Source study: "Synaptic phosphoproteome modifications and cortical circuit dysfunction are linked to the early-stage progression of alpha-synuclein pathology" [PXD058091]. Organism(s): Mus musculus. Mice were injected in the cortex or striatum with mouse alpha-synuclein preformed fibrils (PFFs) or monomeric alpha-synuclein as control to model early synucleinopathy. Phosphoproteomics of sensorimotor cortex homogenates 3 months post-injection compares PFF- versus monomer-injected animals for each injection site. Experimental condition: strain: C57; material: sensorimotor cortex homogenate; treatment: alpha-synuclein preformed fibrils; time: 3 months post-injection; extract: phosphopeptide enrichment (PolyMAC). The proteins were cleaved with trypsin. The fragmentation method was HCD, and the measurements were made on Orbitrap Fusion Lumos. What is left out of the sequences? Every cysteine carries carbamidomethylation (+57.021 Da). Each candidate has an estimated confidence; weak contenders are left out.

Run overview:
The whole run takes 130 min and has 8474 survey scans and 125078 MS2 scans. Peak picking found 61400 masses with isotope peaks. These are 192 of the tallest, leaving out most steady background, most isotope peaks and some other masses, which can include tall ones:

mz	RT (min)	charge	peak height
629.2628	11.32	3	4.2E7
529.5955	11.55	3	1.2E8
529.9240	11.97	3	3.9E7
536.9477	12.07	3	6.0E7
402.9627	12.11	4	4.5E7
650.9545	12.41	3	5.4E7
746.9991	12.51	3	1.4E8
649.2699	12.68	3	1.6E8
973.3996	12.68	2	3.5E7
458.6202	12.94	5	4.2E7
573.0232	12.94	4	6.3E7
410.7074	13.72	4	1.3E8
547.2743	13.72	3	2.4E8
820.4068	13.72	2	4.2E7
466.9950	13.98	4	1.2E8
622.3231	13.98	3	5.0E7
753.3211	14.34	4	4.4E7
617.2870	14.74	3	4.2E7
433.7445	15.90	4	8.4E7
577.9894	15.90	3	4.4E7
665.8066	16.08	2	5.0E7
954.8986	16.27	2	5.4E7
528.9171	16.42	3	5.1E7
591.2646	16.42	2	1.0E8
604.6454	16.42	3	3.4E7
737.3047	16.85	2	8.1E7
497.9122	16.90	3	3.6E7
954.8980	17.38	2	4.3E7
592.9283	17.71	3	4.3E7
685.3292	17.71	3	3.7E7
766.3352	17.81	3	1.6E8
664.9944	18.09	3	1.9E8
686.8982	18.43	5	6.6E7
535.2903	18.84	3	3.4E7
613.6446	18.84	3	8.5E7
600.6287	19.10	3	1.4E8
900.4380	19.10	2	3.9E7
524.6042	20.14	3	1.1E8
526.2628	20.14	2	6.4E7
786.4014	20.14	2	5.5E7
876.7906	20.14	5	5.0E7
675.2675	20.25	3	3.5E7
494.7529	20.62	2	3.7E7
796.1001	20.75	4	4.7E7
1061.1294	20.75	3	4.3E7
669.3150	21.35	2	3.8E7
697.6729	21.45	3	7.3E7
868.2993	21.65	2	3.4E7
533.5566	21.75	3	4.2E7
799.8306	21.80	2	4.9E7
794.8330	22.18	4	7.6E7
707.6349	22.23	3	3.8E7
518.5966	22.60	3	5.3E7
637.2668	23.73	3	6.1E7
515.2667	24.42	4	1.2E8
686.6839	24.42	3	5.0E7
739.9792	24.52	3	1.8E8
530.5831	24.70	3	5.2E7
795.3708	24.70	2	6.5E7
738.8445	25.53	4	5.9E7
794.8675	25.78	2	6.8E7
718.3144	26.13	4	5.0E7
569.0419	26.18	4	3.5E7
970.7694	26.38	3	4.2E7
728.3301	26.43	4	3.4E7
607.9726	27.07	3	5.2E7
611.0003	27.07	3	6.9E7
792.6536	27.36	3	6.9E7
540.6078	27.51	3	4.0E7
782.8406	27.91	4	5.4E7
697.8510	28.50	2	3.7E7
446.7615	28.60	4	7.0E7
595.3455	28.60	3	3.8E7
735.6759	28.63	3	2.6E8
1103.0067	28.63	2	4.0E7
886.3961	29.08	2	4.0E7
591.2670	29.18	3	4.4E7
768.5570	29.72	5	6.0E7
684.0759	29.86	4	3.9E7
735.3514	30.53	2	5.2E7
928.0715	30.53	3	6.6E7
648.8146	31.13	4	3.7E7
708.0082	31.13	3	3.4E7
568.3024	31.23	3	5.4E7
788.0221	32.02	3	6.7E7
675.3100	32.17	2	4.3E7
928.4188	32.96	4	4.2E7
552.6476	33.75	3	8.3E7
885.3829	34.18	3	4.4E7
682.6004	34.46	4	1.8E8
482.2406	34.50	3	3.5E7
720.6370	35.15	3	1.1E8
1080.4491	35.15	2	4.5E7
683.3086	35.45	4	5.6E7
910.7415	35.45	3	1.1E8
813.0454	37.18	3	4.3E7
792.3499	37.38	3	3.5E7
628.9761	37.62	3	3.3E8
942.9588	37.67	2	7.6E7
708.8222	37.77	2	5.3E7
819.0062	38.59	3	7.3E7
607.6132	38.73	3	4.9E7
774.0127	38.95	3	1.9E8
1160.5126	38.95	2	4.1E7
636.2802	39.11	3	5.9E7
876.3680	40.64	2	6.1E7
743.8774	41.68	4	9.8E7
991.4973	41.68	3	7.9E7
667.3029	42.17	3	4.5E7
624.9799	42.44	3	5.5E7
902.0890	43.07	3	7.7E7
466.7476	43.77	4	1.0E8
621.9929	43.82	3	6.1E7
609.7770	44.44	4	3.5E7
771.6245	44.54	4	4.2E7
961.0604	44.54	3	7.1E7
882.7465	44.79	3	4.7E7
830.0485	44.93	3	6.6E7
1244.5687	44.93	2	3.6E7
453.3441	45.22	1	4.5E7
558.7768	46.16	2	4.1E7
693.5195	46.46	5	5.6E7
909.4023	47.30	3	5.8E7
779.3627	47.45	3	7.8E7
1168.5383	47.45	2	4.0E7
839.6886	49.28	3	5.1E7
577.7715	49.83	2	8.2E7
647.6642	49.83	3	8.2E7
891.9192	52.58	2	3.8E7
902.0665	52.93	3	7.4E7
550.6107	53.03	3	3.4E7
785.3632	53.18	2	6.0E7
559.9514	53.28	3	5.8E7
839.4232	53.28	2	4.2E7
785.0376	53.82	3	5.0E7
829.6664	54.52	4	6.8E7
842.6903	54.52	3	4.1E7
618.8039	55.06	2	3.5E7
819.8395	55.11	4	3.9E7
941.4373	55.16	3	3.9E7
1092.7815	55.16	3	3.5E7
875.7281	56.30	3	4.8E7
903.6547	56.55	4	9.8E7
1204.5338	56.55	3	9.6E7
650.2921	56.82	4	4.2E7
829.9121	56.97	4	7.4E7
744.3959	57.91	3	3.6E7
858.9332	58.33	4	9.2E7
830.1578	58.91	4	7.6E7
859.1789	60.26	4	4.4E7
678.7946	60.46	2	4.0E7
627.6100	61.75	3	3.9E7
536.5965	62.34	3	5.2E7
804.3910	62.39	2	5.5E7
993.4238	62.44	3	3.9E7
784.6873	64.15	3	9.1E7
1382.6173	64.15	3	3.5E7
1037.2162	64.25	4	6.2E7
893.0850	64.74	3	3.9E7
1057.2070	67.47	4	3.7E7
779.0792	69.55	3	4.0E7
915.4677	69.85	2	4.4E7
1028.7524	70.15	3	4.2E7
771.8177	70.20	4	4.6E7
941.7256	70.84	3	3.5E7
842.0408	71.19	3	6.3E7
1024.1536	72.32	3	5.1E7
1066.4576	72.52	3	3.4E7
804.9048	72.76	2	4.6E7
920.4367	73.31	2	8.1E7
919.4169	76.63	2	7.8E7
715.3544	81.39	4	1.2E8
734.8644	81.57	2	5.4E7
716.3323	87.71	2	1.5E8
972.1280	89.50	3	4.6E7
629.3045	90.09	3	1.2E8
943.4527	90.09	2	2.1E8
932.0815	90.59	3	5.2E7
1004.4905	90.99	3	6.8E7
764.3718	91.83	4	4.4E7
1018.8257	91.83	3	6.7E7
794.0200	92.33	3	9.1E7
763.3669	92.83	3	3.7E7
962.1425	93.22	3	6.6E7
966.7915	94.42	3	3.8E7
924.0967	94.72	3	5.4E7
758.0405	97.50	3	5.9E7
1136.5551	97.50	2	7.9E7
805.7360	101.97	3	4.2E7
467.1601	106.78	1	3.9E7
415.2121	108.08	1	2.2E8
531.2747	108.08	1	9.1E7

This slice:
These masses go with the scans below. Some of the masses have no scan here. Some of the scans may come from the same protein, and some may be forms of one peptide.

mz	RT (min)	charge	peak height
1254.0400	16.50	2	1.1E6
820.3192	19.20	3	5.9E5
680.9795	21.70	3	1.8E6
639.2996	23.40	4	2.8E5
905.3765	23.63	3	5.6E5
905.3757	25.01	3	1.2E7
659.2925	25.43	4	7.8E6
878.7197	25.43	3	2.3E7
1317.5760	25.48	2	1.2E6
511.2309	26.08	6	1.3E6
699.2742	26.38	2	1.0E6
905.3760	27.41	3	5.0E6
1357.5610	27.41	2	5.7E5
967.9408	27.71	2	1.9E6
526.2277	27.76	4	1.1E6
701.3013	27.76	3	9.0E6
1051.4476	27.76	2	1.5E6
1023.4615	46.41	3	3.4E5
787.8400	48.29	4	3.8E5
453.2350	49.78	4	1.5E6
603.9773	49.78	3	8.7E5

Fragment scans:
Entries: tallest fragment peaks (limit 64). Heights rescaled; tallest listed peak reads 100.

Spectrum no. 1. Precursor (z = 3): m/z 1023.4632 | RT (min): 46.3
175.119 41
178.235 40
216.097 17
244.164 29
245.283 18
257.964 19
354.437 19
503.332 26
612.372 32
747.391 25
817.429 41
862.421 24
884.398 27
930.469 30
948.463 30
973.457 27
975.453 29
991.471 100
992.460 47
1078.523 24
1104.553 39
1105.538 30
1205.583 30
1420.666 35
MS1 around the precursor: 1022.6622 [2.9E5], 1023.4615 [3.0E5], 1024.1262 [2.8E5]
Labelled peaks: 175.12: y1 +R | 503.33: y4 +TKV | 747.39: y6 +ED | 862.42: y7 +D | 991.47: y8 +E | 1104.55: y9 +I | 1205.58: y10 +T | 1420.67: y12 +NT | 817.43: b8 | 948.46: b9 +M | 973.46: y8-H2O | 930.47: b9-H2O | 216.10: internal TN
Possible peptides:
* KSSSSVQLMES[Phospho]SESTNTTIEDEDTKVR | 0.20
* KSSSSVQLMESS[Phospho]ESTNTTIEDEDTKVR | 0.20
* KSSSSVQLMESSES[Phospho]TNTTIEDEDTKVR | 0.15
* KSSSSVQLMESSEST[Phospho]NTTIEDEDTKVR | 0.10
Same sequence; the site is what is uncertain.

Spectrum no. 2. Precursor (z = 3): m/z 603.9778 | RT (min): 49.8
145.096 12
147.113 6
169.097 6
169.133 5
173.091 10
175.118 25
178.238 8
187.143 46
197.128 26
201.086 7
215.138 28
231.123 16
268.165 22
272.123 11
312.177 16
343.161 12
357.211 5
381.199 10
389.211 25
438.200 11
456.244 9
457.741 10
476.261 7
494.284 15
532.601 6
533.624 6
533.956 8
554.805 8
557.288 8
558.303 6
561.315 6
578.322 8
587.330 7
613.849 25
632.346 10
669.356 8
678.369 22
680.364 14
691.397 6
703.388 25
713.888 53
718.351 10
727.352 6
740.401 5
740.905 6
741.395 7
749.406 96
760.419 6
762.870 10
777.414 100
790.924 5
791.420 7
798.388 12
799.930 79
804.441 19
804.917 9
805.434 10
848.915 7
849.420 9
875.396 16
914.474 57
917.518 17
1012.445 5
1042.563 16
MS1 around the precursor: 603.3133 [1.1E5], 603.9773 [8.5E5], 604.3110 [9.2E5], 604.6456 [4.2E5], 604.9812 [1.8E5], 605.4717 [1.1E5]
Labelled peaks: 175.12: y1 +R | 312.18: y2 +H | 875.40: y6 | 438.20: y6²⁺ | 1012.45: y7 +H | 727.35: y11²⁺ | 762.87: y12²⁺ +A | 798.39: y13²⁺ +A | 532.60: y13³⁺ | 848.92: y14²⁺ +T | 215.14: b2 +IT | 357.21: b4 +AA | 557.29: b6 +EA | 381.20: y3-H3PO4 | 494.28: y4-H3PO4 | 680.36: y5-H3PO4 | 777.41: y6-H3PO4 | 389.21: y6-H3PO4²⁺ | 914.47: y7-H3PO4 | 457.74: y7-H3PO4²⁺ | 1042.56: y8-H3PO4 | 578.32: y9-H3PO4²⁺ | 613.85: y10-H3PO4²⁺ | 678.37: y11-H3PO4²⁺ | 718.35: y11-H2O²⁺ | 713.89: y12-H3PO4²⁺ | 749.41: y13-H3PO4²⁺ | 799.93: y14-H3PO4²⁺ | 197.13: b2-H2O | 268.17: b3-H2O | 917.52: b9-H2O | 187.14: a2 | 145.10: internal TA-CO | 173.09: internal TA | 201.09: internal AE | 272.12: internal AAE | 343.16: internal AAEA | 849.42: y14²⁺ isotope
Possible peptides:
* ITAAEALKHPWIS[Phospho]HR | 0.99

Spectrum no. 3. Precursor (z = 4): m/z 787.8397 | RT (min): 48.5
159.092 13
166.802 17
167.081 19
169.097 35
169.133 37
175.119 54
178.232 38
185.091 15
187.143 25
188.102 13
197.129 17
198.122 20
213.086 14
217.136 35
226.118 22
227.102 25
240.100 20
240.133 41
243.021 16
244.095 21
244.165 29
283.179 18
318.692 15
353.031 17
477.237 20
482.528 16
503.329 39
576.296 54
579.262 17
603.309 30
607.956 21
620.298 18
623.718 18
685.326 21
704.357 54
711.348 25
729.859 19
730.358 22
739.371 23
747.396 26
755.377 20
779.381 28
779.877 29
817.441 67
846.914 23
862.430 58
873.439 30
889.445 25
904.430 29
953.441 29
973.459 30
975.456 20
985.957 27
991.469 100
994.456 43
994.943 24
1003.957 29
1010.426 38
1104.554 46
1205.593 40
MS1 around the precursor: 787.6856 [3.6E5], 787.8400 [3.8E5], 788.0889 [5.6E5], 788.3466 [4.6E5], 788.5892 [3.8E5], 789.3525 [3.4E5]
Labelled peaks: 175.12: y1 +R | 503.33: y4 +TKV | 747.40: y6 +ED | 862.43: y7 +D | 991.47: y8 +E | 1104.55: y9 +I | 1205.59: y10 +T | 603.31: y10²⁺ | 477.24: b5 | 576.30: b6 +V | 704.36: b7 +Q | 817.44: b8 +L | 973.46: y8-H2O | 198.12: b2-H2O
Possible peptides:
* KSSSSVQLMES[Phospho]SES[Phospho]TNTTIEDEDTKVR | 0.25
* KSSSSVQLMES[Phospho]S[Phospho]ESTNTTIEDEDTKVR | 0.20
* KSSSSVQLMESS[Phospho]ES[Phospho]TNTTIEDEDTKVR | 0.15
* KSSSSVQLMES[Phospho]SEST[Phospho]NTTIEDEDTKVR | 0.10
Same sequence; the site is what is uncertain.

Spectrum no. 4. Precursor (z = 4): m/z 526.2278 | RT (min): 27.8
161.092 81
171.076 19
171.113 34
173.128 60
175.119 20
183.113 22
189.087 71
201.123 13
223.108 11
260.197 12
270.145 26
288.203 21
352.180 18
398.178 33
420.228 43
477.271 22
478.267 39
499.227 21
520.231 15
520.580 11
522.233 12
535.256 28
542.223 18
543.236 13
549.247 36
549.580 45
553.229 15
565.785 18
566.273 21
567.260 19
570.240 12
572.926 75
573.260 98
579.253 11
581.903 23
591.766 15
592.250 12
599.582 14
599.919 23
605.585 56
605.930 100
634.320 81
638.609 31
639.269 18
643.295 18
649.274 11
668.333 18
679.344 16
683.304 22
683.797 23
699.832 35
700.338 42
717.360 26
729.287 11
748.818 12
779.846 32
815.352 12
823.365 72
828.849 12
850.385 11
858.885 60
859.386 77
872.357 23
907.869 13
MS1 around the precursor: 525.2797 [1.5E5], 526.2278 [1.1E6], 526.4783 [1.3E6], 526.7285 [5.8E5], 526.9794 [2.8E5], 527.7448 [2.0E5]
Labelled peaks: 260.20: y2 +LK | 420.23: y3 +C | 535.26: y4 +D | 634.32: y5 +V | 815.35: y6 +T[Phospho] | 683.30: y10²⁺ | 748.82: y11²⁺ +M | 828.85: y12²⁺ +C | 872.36: y13²⁺ +S | 581.90: y13³⁺ | 907.87: y14²⁺ +A | 605.59: y14³⁺ | 638.61: y15³⁺ +V | 189.09: b2 +ST | 717.36: y6-H3PO4 | 565.79: y9-H3PO4²⁺ | 699.83: y11-H3PO4²⁺ | 779.85: y12-H3PO4²⁺ | 823.37: y13-H3PO4²⁺ | 858.89: y14-H3PO4²⁺ | 171.08: b2-H2O | 270.15: b3-H2O | 161.09: a2 | 171.11: internal VA | 173.13: internal TV-CO | 183.11: internal TV-H2O | 201.12: internal TV | 700.34: y11-H3PO4²⁺ isotope | 859.39: y14-H3PO4²⁺ isotope
Possible peptides:
* STVASCMHRQET[Phospho]VDCLK | 0.99

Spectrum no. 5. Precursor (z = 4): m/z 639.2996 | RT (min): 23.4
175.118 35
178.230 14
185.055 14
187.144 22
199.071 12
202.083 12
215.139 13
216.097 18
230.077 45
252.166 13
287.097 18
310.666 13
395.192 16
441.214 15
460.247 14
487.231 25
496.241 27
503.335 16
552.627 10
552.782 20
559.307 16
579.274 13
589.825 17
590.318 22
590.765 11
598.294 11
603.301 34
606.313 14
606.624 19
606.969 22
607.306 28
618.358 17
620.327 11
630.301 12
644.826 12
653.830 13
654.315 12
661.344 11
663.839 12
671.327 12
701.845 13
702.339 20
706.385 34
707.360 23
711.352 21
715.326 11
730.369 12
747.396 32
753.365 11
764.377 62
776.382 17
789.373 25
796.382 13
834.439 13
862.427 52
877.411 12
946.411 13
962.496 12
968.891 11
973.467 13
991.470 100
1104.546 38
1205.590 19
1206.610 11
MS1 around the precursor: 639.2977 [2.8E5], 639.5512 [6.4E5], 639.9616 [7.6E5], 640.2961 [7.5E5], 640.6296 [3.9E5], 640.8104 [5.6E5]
Labelled peaks: 175.12: y1 +R | 503.34: y4 +TKV | 252.17: y4²⁺ | 618.36: y5 +D | 747.40: y6 +E | 862.43: y7 +D | 991.47: y8 +E | 496.24: y8²⁺ | 1104.55: y9 +I | 552.78: y9²⁺ | 1205.59: y10 +T | 603.30: y10²⁺ | 653.83: y11²⁺ +T | 230.08: b2 +ND | 287.10: b3 +G | 946.41: b9 | 730.37: y6-NH3 | 973.47: y8-H2O | 487.23: y8-H2O²⁺ | 644.83: y11-H2O²⁺ | 701.85: y12-H2O²⁺ | 702.34: y12-NH3²⁺ | 796.38: y14-NH3²⁺ | 202.08: a2 | 187.14: internal TI-CO | 215.14: internal TI | 216.10: internal TN
Possible peptides:
* NDGVKESSESTNTTIEDEDTKVR | 0.99

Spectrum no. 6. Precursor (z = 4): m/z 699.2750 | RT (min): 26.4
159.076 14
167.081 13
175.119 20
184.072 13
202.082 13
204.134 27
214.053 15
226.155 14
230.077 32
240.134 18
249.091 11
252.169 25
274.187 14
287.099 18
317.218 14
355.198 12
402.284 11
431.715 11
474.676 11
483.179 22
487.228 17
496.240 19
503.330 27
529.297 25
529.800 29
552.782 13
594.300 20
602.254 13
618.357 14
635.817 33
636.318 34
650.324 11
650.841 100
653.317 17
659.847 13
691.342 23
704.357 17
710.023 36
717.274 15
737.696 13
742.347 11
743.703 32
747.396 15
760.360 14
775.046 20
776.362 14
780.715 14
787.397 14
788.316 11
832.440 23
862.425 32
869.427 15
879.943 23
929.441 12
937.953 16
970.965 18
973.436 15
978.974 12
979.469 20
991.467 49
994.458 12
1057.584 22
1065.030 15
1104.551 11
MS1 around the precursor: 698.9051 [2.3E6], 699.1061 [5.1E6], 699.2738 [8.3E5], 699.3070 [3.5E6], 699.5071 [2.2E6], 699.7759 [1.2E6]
Labelled peaks: 175.12: y1 +R | 274.19: y2 +V | 402.28: y3 +K | 503.33: y4 +T | 252.17: y4²⁺ | 618.36: y5 +D | 747.40: y6 +E | 862.43: y7 +D | 431.72: y7²⁺ | 991.47: y8 +E | 496.24: y8²⁺ | 1104.55: y9 +I | 552.78: y9²⁺ | 230.08: b2 +ND | 287.10: b3 +G | 487.23: y8-H2O²⁺ | 594.30: y10-H2O²⁺ | 202.08: a2
Possible peptides:
* NDGVKES[Phospho]S[Phospho]ES[Phospho]TNTTIEDEDTKVR | 0.15
* NDGVKES[Phospho]S[Phospho]EST[Phospho]NTTIEDEDTKVR | 0.10
* NDGVKES[Phospho]SES[Phospho]T[Phospho]NTTIEDEDTKVR | 0.10
* NDGVKESS[Phospho]ES[Phospho]T[Phospho]NTTIEDEDTKVR | 0.10
Same sequence; the site is what is uncertain.

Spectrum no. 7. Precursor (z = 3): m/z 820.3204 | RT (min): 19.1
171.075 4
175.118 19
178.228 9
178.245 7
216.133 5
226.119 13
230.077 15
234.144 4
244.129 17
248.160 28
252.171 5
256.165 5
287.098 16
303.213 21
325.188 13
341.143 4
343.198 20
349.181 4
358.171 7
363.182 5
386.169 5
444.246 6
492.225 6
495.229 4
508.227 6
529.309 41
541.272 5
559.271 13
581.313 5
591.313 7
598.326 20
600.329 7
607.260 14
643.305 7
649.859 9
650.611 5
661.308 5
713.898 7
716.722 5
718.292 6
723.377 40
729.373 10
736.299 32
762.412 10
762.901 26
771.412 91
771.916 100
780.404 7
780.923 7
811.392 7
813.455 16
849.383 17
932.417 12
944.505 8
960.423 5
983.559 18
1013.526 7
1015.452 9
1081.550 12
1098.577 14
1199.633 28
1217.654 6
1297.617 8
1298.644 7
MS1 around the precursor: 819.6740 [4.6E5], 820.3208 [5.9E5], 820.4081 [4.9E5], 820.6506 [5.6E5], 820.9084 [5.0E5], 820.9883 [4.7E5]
Labelled peaks: 248.16: y2 +TK | 363.18: y3 +D | 492.23: y4 +E | 607.26: y5 +D | 736.30: y6 +E | 849.38: y7 +I | 230.08: b2 +ND | 287.10: b3 +G | 386.17: b4 +V | 643.31: b6 +KE | 718.29: y6-H2O | 932.42: y8-H3PO4 | 508.23: b10-H3PO4²⁺ | 358.17: a4
Possible peptides:
* NDGVKESSES[Phospho]TNTT[Phospho]IEDEDTK | 0.10
* NDGVKESS[Phospho]ESTNTT[Phospho]IEDEDTK | 0.10
* NDGVKES[Phospho]SESTNTT[Phospho]IEDEDTK | 0.10
* NDGVKESS[Phospho]ESTNT[Phospho]TIEDEDTK | 0.05
Same sequence; the site is what is uncertain.

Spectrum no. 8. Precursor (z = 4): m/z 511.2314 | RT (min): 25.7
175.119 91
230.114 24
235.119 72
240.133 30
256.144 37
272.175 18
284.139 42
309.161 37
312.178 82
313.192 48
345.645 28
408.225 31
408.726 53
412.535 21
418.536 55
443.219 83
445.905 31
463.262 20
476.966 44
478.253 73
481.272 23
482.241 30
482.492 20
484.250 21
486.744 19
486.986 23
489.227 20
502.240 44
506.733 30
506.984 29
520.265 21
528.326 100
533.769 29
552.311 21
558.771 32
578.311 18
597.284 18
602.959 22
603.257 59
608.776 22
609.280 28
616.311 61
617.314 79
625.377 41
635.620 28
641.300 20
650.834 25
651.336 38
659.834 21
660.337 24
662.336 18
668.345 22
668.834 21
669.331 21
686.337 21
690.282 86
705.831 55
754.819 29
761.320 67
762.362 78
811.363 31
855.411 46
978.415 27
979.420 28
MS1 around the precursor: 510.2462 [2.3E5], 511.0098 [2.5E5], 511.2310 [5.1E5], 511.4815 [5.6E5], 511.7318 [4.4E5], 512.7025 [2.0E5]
Labelled peaks: 175.12: y1 +R | 312.18: y2 +H | 443.22: y3 +M | 603.26: y4 +C | 690.28: y5 +S | 345.65: y5²⁺ | 761.32: y6 +A | 754.82: y12²⁺ | 811.36: y13²⁺ +I | 635.62: y15³⁺ +PW | 476.97: y15⁴⁺ | 235.12: b2 +HP | 641.30: b10²⁺ | 705.83: y12-H3PO4²⁺ | 855.41: y14-H3PO4²⁺ | 506.73: precursor-H2O⁴⁺ | 506.98: precursor-H2O⁴⁺ isotope
Possible peptides:
* HPWISHRS[Phospho]TVASCMHR | 0.55
* HPWISHRST[Phospho]VASCMHR | 0.25
* HPWIS[Phospho]HRSTVASCMHR | 0.20
Same sequence; the site is what is uncertain.

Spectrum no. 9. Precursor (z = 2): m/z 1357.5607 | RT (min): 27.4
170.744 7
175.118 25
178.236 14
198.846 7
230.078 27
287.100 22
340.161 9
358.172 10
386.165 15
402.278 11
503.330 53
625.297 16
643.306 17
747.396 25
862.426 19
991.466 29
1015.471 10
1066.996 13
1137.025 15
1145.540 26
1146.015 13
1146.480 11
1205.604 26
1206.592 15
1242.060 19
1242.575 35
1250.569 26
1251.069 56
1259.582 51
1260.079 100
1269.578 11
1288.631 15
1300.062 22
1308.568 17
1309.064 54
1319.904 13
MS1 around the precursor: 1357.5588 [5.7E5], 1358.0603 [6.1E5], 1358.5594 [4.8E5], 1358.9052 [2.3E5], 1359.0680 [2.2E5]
Labelled peaks: 175.12: y1 +R | 402.28: y3 +KV | 503.33: y4 +T | 747.40: y6 +ED | 862.43: y7 +D | 991.47: y8 +E | 1205.60: y10 +TI | 230.08: b2 +ND | 287.10: b3 +G | 386.17: b4 +V | 643.31: b6 +KE | 1288.63: y11-H3PO4 | 625.30: b6-H2O | 358.17: a4 | 1308.57: precursor-H3PO4²⁺
Possible peptides:
* NDGVKESS[Phospho]ESTNT[Phospho]TIEDEDTKVR | 0.15
* NDGVKES[Phospho]SESTNT[Phospho]TIEDEDTKVR | 0.15
* NDGVKES[Phospho]S[Phospho]ESTNTTIEDEDTKVR | 0.10
* NDGVKESS[Phospho]ES[Phospho]TNTTIEDEDTKVR | 0.10
Same sequence; the site is what is uncertain.

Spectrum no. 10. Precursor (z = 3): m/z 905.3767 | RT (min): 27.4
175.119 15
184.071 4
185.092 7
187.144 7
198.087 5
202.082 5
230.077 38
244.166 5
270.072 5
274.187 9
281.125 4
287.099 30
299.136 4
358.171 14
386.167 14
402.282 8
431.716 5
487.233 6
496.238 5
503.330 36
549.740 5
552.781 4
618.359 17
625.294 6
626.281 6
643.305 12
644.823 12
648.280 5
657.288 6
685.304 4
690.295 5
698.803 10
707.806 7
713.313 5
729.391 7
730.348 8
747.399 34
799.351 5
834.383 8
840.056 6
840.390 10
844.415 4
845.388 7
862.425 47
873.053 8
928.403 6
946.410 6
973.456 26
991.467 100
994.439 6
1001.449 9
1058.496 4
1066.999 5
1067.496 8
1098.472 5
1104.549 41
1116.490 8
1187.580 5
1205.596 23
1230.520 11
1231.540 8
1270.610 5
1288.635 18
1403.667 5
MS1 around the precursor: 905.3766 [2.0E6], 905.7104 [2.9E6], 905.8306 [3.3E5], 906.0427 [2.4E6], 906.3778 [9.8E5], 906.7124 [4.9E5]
Compared with scan 5, the neutral mass is about 159.94 Da heavier. Recurring here: that scan's y5, y6, y7, y8, y8²⁺, y9, y9²⁺ and y10.
Labelled peaks: 175.12: y1 +R | 274.19: y2 +V | 402.28: y3 +K | 503.33: y4 +T | 618.36: y5 +D | 747.40: y6 +E | 862.43: y7 +D | 431.72: y7²⁺ | 991.47: y8 +E | 496.24: y8²⁺ | 1104.55: y9 +I | 552.78: y9²⁺ | 1205.60: y10 +T | 230.08: b2 +ND | 287.10: b3 +G | 386.17: b4 +V | 643.31: b6 +KE | 946.41: b9 +SSE | 729.39: y6-H2O | 844.42: y7-H2O | 973.46: y8-H2O | 487.23: y8-H2O²⁺ | 1187.58: y10-H2O | 1288.64: y11-H3PO4 | 644.82: y11-H3PO4²⁺ | 685.30: y11-NH3²⁺ | 270.07: b3-NH3 | 625.29: b6-H2O | 626.28: b6-NH3 | 713.31: b7-NH3 | 799.35: b8-H2O | 928.40: b9-H2O | 1230.52: b12-H3PO4 | 202.08: a2 | 358.17: a4
Possible peptides:
* NDGVKESSES[Phospho]TNT[Phospho]TIEDEDTKVR | 0.60
* NDGVKESSEST[Phospho]NT[Phospho]TIEDEDTKVR | 0.15
* NDGVKESSES[Phospho]TNTT[Phospho]IEDEDTKVR | 0.10
* NDGVKESS[Phospho]ESTNT[Phospho]TIEDEDTKVR | 0.10
Same sequence; the site is what is uncertain.

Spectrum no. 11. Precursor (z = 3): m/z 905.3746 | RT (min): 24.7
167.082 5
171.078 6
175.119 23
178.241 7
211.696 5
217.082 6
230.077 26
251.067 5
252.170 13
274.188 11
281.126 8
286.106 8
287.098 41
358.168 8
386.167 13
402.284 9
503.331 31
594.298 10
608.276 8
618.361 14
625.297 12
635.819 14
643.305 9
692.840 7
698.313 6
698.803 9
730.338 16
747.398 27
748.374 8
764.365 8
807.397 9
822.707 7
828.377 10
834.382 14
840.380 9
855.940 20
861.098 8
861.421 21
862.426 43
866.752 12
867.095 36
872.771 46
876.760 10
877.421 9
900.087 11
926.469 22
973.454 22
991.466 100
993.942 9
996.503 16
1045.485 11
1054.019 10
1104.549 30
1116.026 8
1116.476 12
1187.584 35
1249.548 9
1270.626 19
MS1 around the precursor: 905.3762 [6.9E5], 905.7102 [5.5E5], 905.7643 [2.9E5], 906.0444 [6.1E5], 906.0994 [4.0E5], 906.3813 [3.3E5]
Labelled peaks: 175.12: y1 +R | 274.19: y2 +V | 402.28: y3 +K | 503.33: y4 +T | 252.17: y4²⁺ | 618.36: y5 +D | 747.40: y6 +E | 862.43: y7 +D | 991.47: y8 +E | 1104.55: y9 +I | 230.08: b2 +ND | 287.10: b3 +G | 386.17: b4 +V | 643.31: b6 +KE | 730.34: b7 +S | 973.45: y8-H2O | 1187.58: y10-H3PO4 | 594.30: y10-H3PO4²⁺ | 625.30: b6-H2O | 1116.48: b11-H3PO4 | 217.08: internal ES
Possible peptides:
* NDGVKESSES[Phospho]TNTT[Phospho]IEDEDTKVR | 0.30
* NDGVKESS[Phospho]ESTNTT[Phospho]IEDEDTKVR | 0.25
* NDGVKESSESTNT[Phospho]T[Phospho]IEDEDTKVR | 0.15
* NDGVKESSEST[Phospho]NTT[Phospho]IEDEDTKVR | 0.15
Same sequence; the site is what is uncertain.

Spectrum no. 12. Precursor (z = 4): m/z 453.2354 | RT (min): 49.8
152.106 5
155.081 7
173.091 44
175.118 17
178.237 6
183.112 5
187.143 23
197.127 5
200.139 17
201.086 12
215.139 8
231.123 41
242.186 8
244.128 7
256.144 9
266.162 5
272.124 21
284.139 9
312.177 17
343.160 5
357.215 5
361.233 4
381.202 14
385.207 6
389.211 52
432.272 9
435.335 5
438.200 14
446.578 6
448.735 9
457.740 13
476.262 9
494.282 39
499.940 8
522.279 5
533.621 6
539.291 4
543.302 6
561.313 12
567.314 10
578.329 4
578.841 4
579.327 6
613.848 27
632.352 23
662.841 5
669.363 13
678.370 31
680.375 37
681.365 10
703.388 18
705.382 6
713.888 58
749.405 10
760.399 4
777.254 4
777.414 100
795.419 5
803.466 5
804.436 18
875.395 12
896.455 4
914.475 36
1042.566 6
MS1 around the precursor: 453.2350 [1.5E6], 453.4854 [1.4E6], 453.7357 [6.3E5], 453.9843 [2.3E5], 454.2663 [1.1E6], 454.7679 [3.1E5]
The same neutral mass as scan 2, in a different charge state and at about the same time. Recurring here: scan 2's b2, b4, y1, y2, y6 and y6²⁺.
Labelled peaks: 175.12: y1 +R | 312.18: y2 +H | 875.40: y6 | 438.20: y6²⁺ | 662.84: y10²⁺ | 215.14: b2 +IT | 357.22: b4 +AA | 381.20: y3-H3PO4 | 494.28: y4-H3PO4 | 680.38: y5-H3PO4 | 777.41: y6-H3PO4 | 389.21: y6-H3PO4²⁺ | 914.48: y7-H3PO4 | 457.74: y7-H3PO4²⁺ | 1042.57: y8-H3PO4 | 578.33: y9-H3PO4²⁺ | 613.85: y10-H3PO4²⁺ | 678.37: y11-H3PO4²⁺ | 713.89: y12-H3PO4²⁺ | 749.41: y13-H3PO4²⁺ | 197.13: b2-H2O | 539.29: b6-H2O | 187.14: a2 | 448.74: precursor-H2O⁴⁺ | 155.08: internal TA-H2O | 173.09: internal TA | 201.09: internal AE | 242.19: internal LK | 244.13: internal TAA | 256.14: internal PW-CO | 266.16: internal KH | 272.12: internal AAE | 284.14: internal PW | 343.16: internal AAEA | 385.21: internal AEAL
Possible peptides:
* ITAAEALKHPWIS[Phospho]HR | 0.99

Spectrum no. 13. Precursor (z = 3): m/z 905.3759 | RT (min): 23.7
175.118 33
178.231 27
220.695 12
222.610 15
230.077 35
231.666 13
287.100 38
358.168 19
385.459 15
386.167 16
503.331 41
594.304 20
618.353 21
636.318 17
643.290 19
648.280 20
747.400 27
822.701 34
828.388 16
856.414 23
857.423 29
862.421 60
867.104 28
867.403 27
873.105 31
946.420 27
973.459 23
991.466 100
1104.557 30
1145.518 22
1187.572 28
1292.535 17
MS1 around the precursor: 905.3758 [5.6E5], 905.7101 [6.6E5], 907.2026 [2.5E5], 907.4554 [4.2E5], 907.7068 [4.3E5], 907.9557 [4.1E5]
Labelled peaks: 175.12: y1 +R | 503.33: y4 +TKV | 618.35: y5 +D | 747.40: y6 +E | 862.42: y7 +D | 991.47: y8 +E | 1104.56: y9 +I | 643.29: y10²⁺ +T[Phospho] | 230.08: b2 +ND | 287.10: b3 +G | 386.17: b4 +V | 946.42: b9 | 973.46: y8-H2O | 1187.57: y10-H3PO4 | 594.30: y10-H3PO4²⁺
Possible peptides:
* NDGVKESSES[Phospho]TNTT[Phospho]IEDEDTKVR | 0.15
* NDGVKESSES[Phospho]T[Phospho]NTTIEDEDTKVR | 0.10
* NDGVKESSEST[Phospho]NTT[Phospho]IEDEDTKVR | 0.10
* NDGVKESSES[Phospho]TNT[Phospho]TIEDEDTKVR | 0.10
Same sequence; the site is what is uncertain.

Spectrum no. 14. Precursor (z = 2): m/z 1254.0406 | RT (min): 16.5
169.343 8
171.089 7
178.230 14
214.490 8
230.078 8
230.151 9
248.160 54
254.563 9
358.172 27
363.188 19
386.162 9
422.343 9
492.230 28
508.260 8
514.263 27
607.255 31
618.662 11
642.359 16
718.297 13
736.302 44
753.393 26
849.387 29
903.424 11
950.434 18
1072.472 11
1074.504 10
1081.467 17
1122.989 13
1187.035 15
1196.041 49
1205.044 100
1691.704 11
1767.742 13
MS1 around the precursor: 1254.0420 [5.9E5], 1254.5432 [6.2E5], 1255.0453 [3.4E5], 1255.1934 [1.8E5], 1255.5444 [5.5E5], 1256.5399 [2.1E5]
Labelled peaks: 248.16: y2 +TK | 363.19: y3 +D | 492.23: y4 +E | 607.26: y5 +D | 736.30: y6 +E | 849.39: y7 +I | 950.43: y8 +T | 358.17: b3 +KND | 514.26: b5 +GV | 642.36: b6 +K | 1074.50: b10 | 230.15: y2-H2O | 718.30: y6-H2O | 1767.74: y16-H3PO4 | 753.39: b7-H2O | 1081.47: b20-H3PO4²⁺ | 1205.04: precursor-H3PO4²⁺ | 230.08: internal ND
Possible peptides:
* KNDGVKESSES[Phospho]TNTTIEDEDTK | 0.45
* KNDGVKESSEST[Phospho]NTTIEDEDTK | 0.30
* KNDGVKESSESTNT[Phospho]TIEDEDTK | 0.15
Same sequence; the site is what is uncertain.

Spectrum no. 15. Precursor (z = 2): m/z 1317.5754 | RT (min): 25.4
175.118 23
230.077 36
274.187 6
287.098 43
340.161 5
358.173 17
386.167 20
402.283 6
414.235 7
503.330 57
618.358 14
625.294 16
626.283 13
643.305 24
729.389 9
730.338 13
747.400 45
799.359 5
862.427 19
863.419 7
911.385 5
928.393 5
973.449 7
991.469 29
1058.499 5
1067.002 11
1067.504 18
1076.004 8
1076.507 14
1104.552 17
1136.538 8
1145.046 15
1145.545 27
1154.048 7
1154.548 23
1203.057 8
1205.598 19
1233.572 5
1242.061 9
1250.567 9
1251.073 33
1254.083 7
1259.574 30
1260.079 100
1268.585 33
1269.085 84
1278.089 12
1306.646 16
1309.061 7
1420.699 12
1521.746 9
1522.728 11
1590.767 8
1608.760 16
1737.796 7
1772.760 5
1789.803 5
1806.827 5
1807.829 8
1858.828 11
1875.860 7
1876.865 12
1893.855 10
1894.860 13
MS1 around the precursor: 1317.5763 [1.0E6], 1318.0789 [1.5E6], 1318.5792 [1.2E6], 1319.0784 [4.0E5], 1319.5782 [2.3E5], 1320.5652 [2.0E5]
Relative to scan 5, the neutral mass is about 79.97 Da heavier. The peaks in common include scan 5's y1, y4, y5, y6, y7, y8, y9 and y10.
Labelled peaks: 175.12: y1 +R | 274.19: y2 +V | 402.28: y3 +K | 503.33: y4 +T | 618.36: y5 +D | 747.40: y6 +E | 862.43: y7 +D | 991.47: y8 +E | 1104.55: y9 +I | 1205.60: y10 +T | 1306.65: y11 +T | 1420.70: y12 +N | 1521.75: y13 +T | 1608.76: y14 +S | 1737.80: y15 +E | 230.08: b2 +ND | 287.10: b3 +G | 386.17: b4 +V | 643.31: b6 +KE | 730.34: b7 +S | 729.39: y6-H2O | 973.45: y8-H2O | 1590.77: y14-H2O | 1806.83: y16-H3PO4 | 1893.86: y17-H3PO4 | 1076.00: y19-H3PO4²⁺ | 1154.05: y21-H3PO4²⁺ | 625.29: b6-H2O | 626.28: b6-NH3 | 799.36: b8-H3PO4 | 928.39: b9-H3PO4 | 358.17: a4 | 1268.59: precursor-H3PO4²⁺ | 1309.06: precursor-NH3²⁺ | 414.24: internal GVKE | 1076.51: y19-H3PO4²⁺ isotope | 1269.09: precursor-H3PO4²⁺ isotope | 1807.83: y16-H3PO4 isotope | 1894.86: y17-H3PO4 isotope
Possible peptides:
* NDGVKESS[Phospho]ESTNTTIEDEDTKVR | 0.90
* NDGVKES[Phospho]SESTNTTIEDEDTKVR | 0.05
Same sequence; the site is what is uncertain.

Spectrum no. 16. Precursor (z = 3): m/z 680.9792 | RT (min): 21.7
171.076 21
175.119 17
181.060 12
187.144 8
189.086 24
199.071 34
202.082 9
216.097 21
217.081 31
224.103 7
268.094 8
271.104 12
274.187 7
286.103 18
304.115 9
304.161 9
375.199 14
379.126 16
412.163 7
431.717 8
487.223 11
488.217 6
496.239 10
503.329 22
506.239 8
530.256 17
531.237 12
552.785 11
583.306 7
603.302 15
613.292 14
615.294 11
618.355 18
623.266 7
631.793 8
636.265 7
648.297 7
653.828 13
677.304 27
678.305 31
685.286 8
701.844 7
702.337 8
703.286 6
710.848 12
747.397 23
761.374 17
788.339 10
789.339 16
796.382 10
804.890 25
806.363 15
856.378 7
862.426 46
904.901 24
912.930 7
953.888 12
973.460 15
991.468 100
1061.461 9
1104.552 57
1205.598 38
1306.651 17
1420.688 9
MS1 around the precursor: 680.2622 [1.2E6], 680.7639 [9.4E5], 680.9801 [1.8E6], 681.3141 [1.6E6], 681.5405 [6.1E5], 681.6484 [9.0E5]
Compared with scan 5, the neutral mass is about 513.25 Da lighter. The peaks in common include scan 5's y7, y8, y8²⁺, y9, y9²⁺, y10, y10²⁺ and y11²⁺.
Labelled peaks: 175.12: y1 +R | 274.19: y2 +V | 503.33: y4 +TK | 618.36: y5 +D | 747.40: y6 +E | 862.43: y7 +D | 431.72: y7²⁺ | 991.47: y8 +E | 496.24: y8²⁺ | 1104.55: y9 +I | 552.79: y9²⁺ | 1205.60: y10 +T | 603.30: y10²⁺ | 1306.65: y11 +T | 653.83: y11²⁺ | 1420.69: y12 +N | 710.85: y12²⁺ | 761.37: y13²⁺ +T | 804.89: y14²⁺ +S | 912.93: y16²⁺ +SE | 217.08: b2 +ES | 304.12: b3 +S | 973.46: y8-H2O | 701.84: y12-H2O²⁺ | 702.34: y12-NH3²⁺ | 796.38: y14-NH3²⁺ | 199.07: b2-H2O | 286.10: b3-H2O | 189.09: a2 | 216.10: internal TN
Possible peptides:
* ESSESTNTTIEDEDTKVR | 0.99

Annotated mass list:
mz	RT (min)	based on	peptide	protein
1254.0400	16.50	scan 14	KNDGVKESSES[Phospho]TNTTIEDEDTK (site uncertain)	Camk2a
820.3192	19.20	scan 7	NDGVKESSES[Phospho]TNTT[Phospho]IEDEDTK (only a guess)	Camk2a, if the peptide is right
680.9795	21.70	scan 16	ESSESTNTTIEDEDTKVR	Camk2a
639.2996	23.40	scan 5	NDGVKESSESTNTTIEDEDTKVR	Camk2a
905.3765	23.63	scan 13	NDGVKESSES[Phospho]TNTT[Phospho]IEDEDTKVR (only a guess)	Camk2a, if the peptide is right
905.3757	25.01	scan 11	NDGVKESSES[Phospho]TNTT[Phospho]IEDEDTKVR (site uncertain)	Camk2a
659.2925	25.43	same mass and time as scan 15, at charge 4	NDGVKESS[Phospho]ESTNTTIEDEDTKVR (site uncertain)	Camk2a
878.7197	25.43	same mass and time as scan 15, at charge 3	NDGVKESS[Phospho]ESTNTTIEDEDTKVR (site uncertain)	Camk2a
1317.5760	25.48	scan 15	NDGVKESS[Phospho]ESTNTTIEDEDTKVR (site uncertain)	Camk2a
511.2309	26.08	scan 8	HPWISHRS[Phospho]TVASCMHR (site uncertain)	Camk2a
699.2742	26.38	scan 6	NDGVKES[Phospho]S[Phospho]ES[Phospho]TNTTIEDEDTKVR (only a guess)	Camk2a, if the peptide is right
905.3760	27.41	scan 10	NDGVKESSES[Phospho]TNT[Phospho]TIEDEDTKVR (site uncertain)	Camk2a
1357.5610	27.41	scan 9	NDGVKESS[Phospho]ESTNT[Phospho]TIEDEDTKVR (only a guess)	Camk2a, if the peptide is right
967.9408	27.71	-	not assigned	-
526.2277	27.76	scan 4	STVASCMHRQET[Phospho]VDCLK	Camk2a
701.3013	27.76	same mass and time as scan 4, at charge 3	STVASCMHRQET[Phospho]VDCLK	Camk2a
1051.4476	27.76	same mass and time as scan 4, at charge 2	STVASCMHRQET[Phospho]VDCLK	Camk2a
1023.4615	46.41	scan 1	KSSSSVQLMES[Phospho]SESTNTTIEDEDTKVR (only a guess)	a variant or close relative of Camk2a, if the peptide is right
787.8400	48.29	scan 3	KSSSSVQLMES[Phospho]SES[Phospho]TNTTIEDEDTKVR (only a guess)	a variant or close relative of Camk2a, if the peptide is right
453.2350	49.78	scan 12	ITAAEALKHPWIS[Phospho]HR	Camk2a
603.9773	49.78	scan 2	ITAAEALKHPWIS[Phospho]HR	Camk2a

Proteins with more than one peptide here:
- Scans 2, 4, 5, 8, 10, 11, 12, 14, 15 and 16: 6 peptides of Calcium/calmodulin-dependent protein kinase type II subunit alpha (Camk2a, P11798). These scans cover residues 260-291 and 323-346 of its 478 residues. Scans 1, 3, 6, 7, 9 and 13 may belong here too.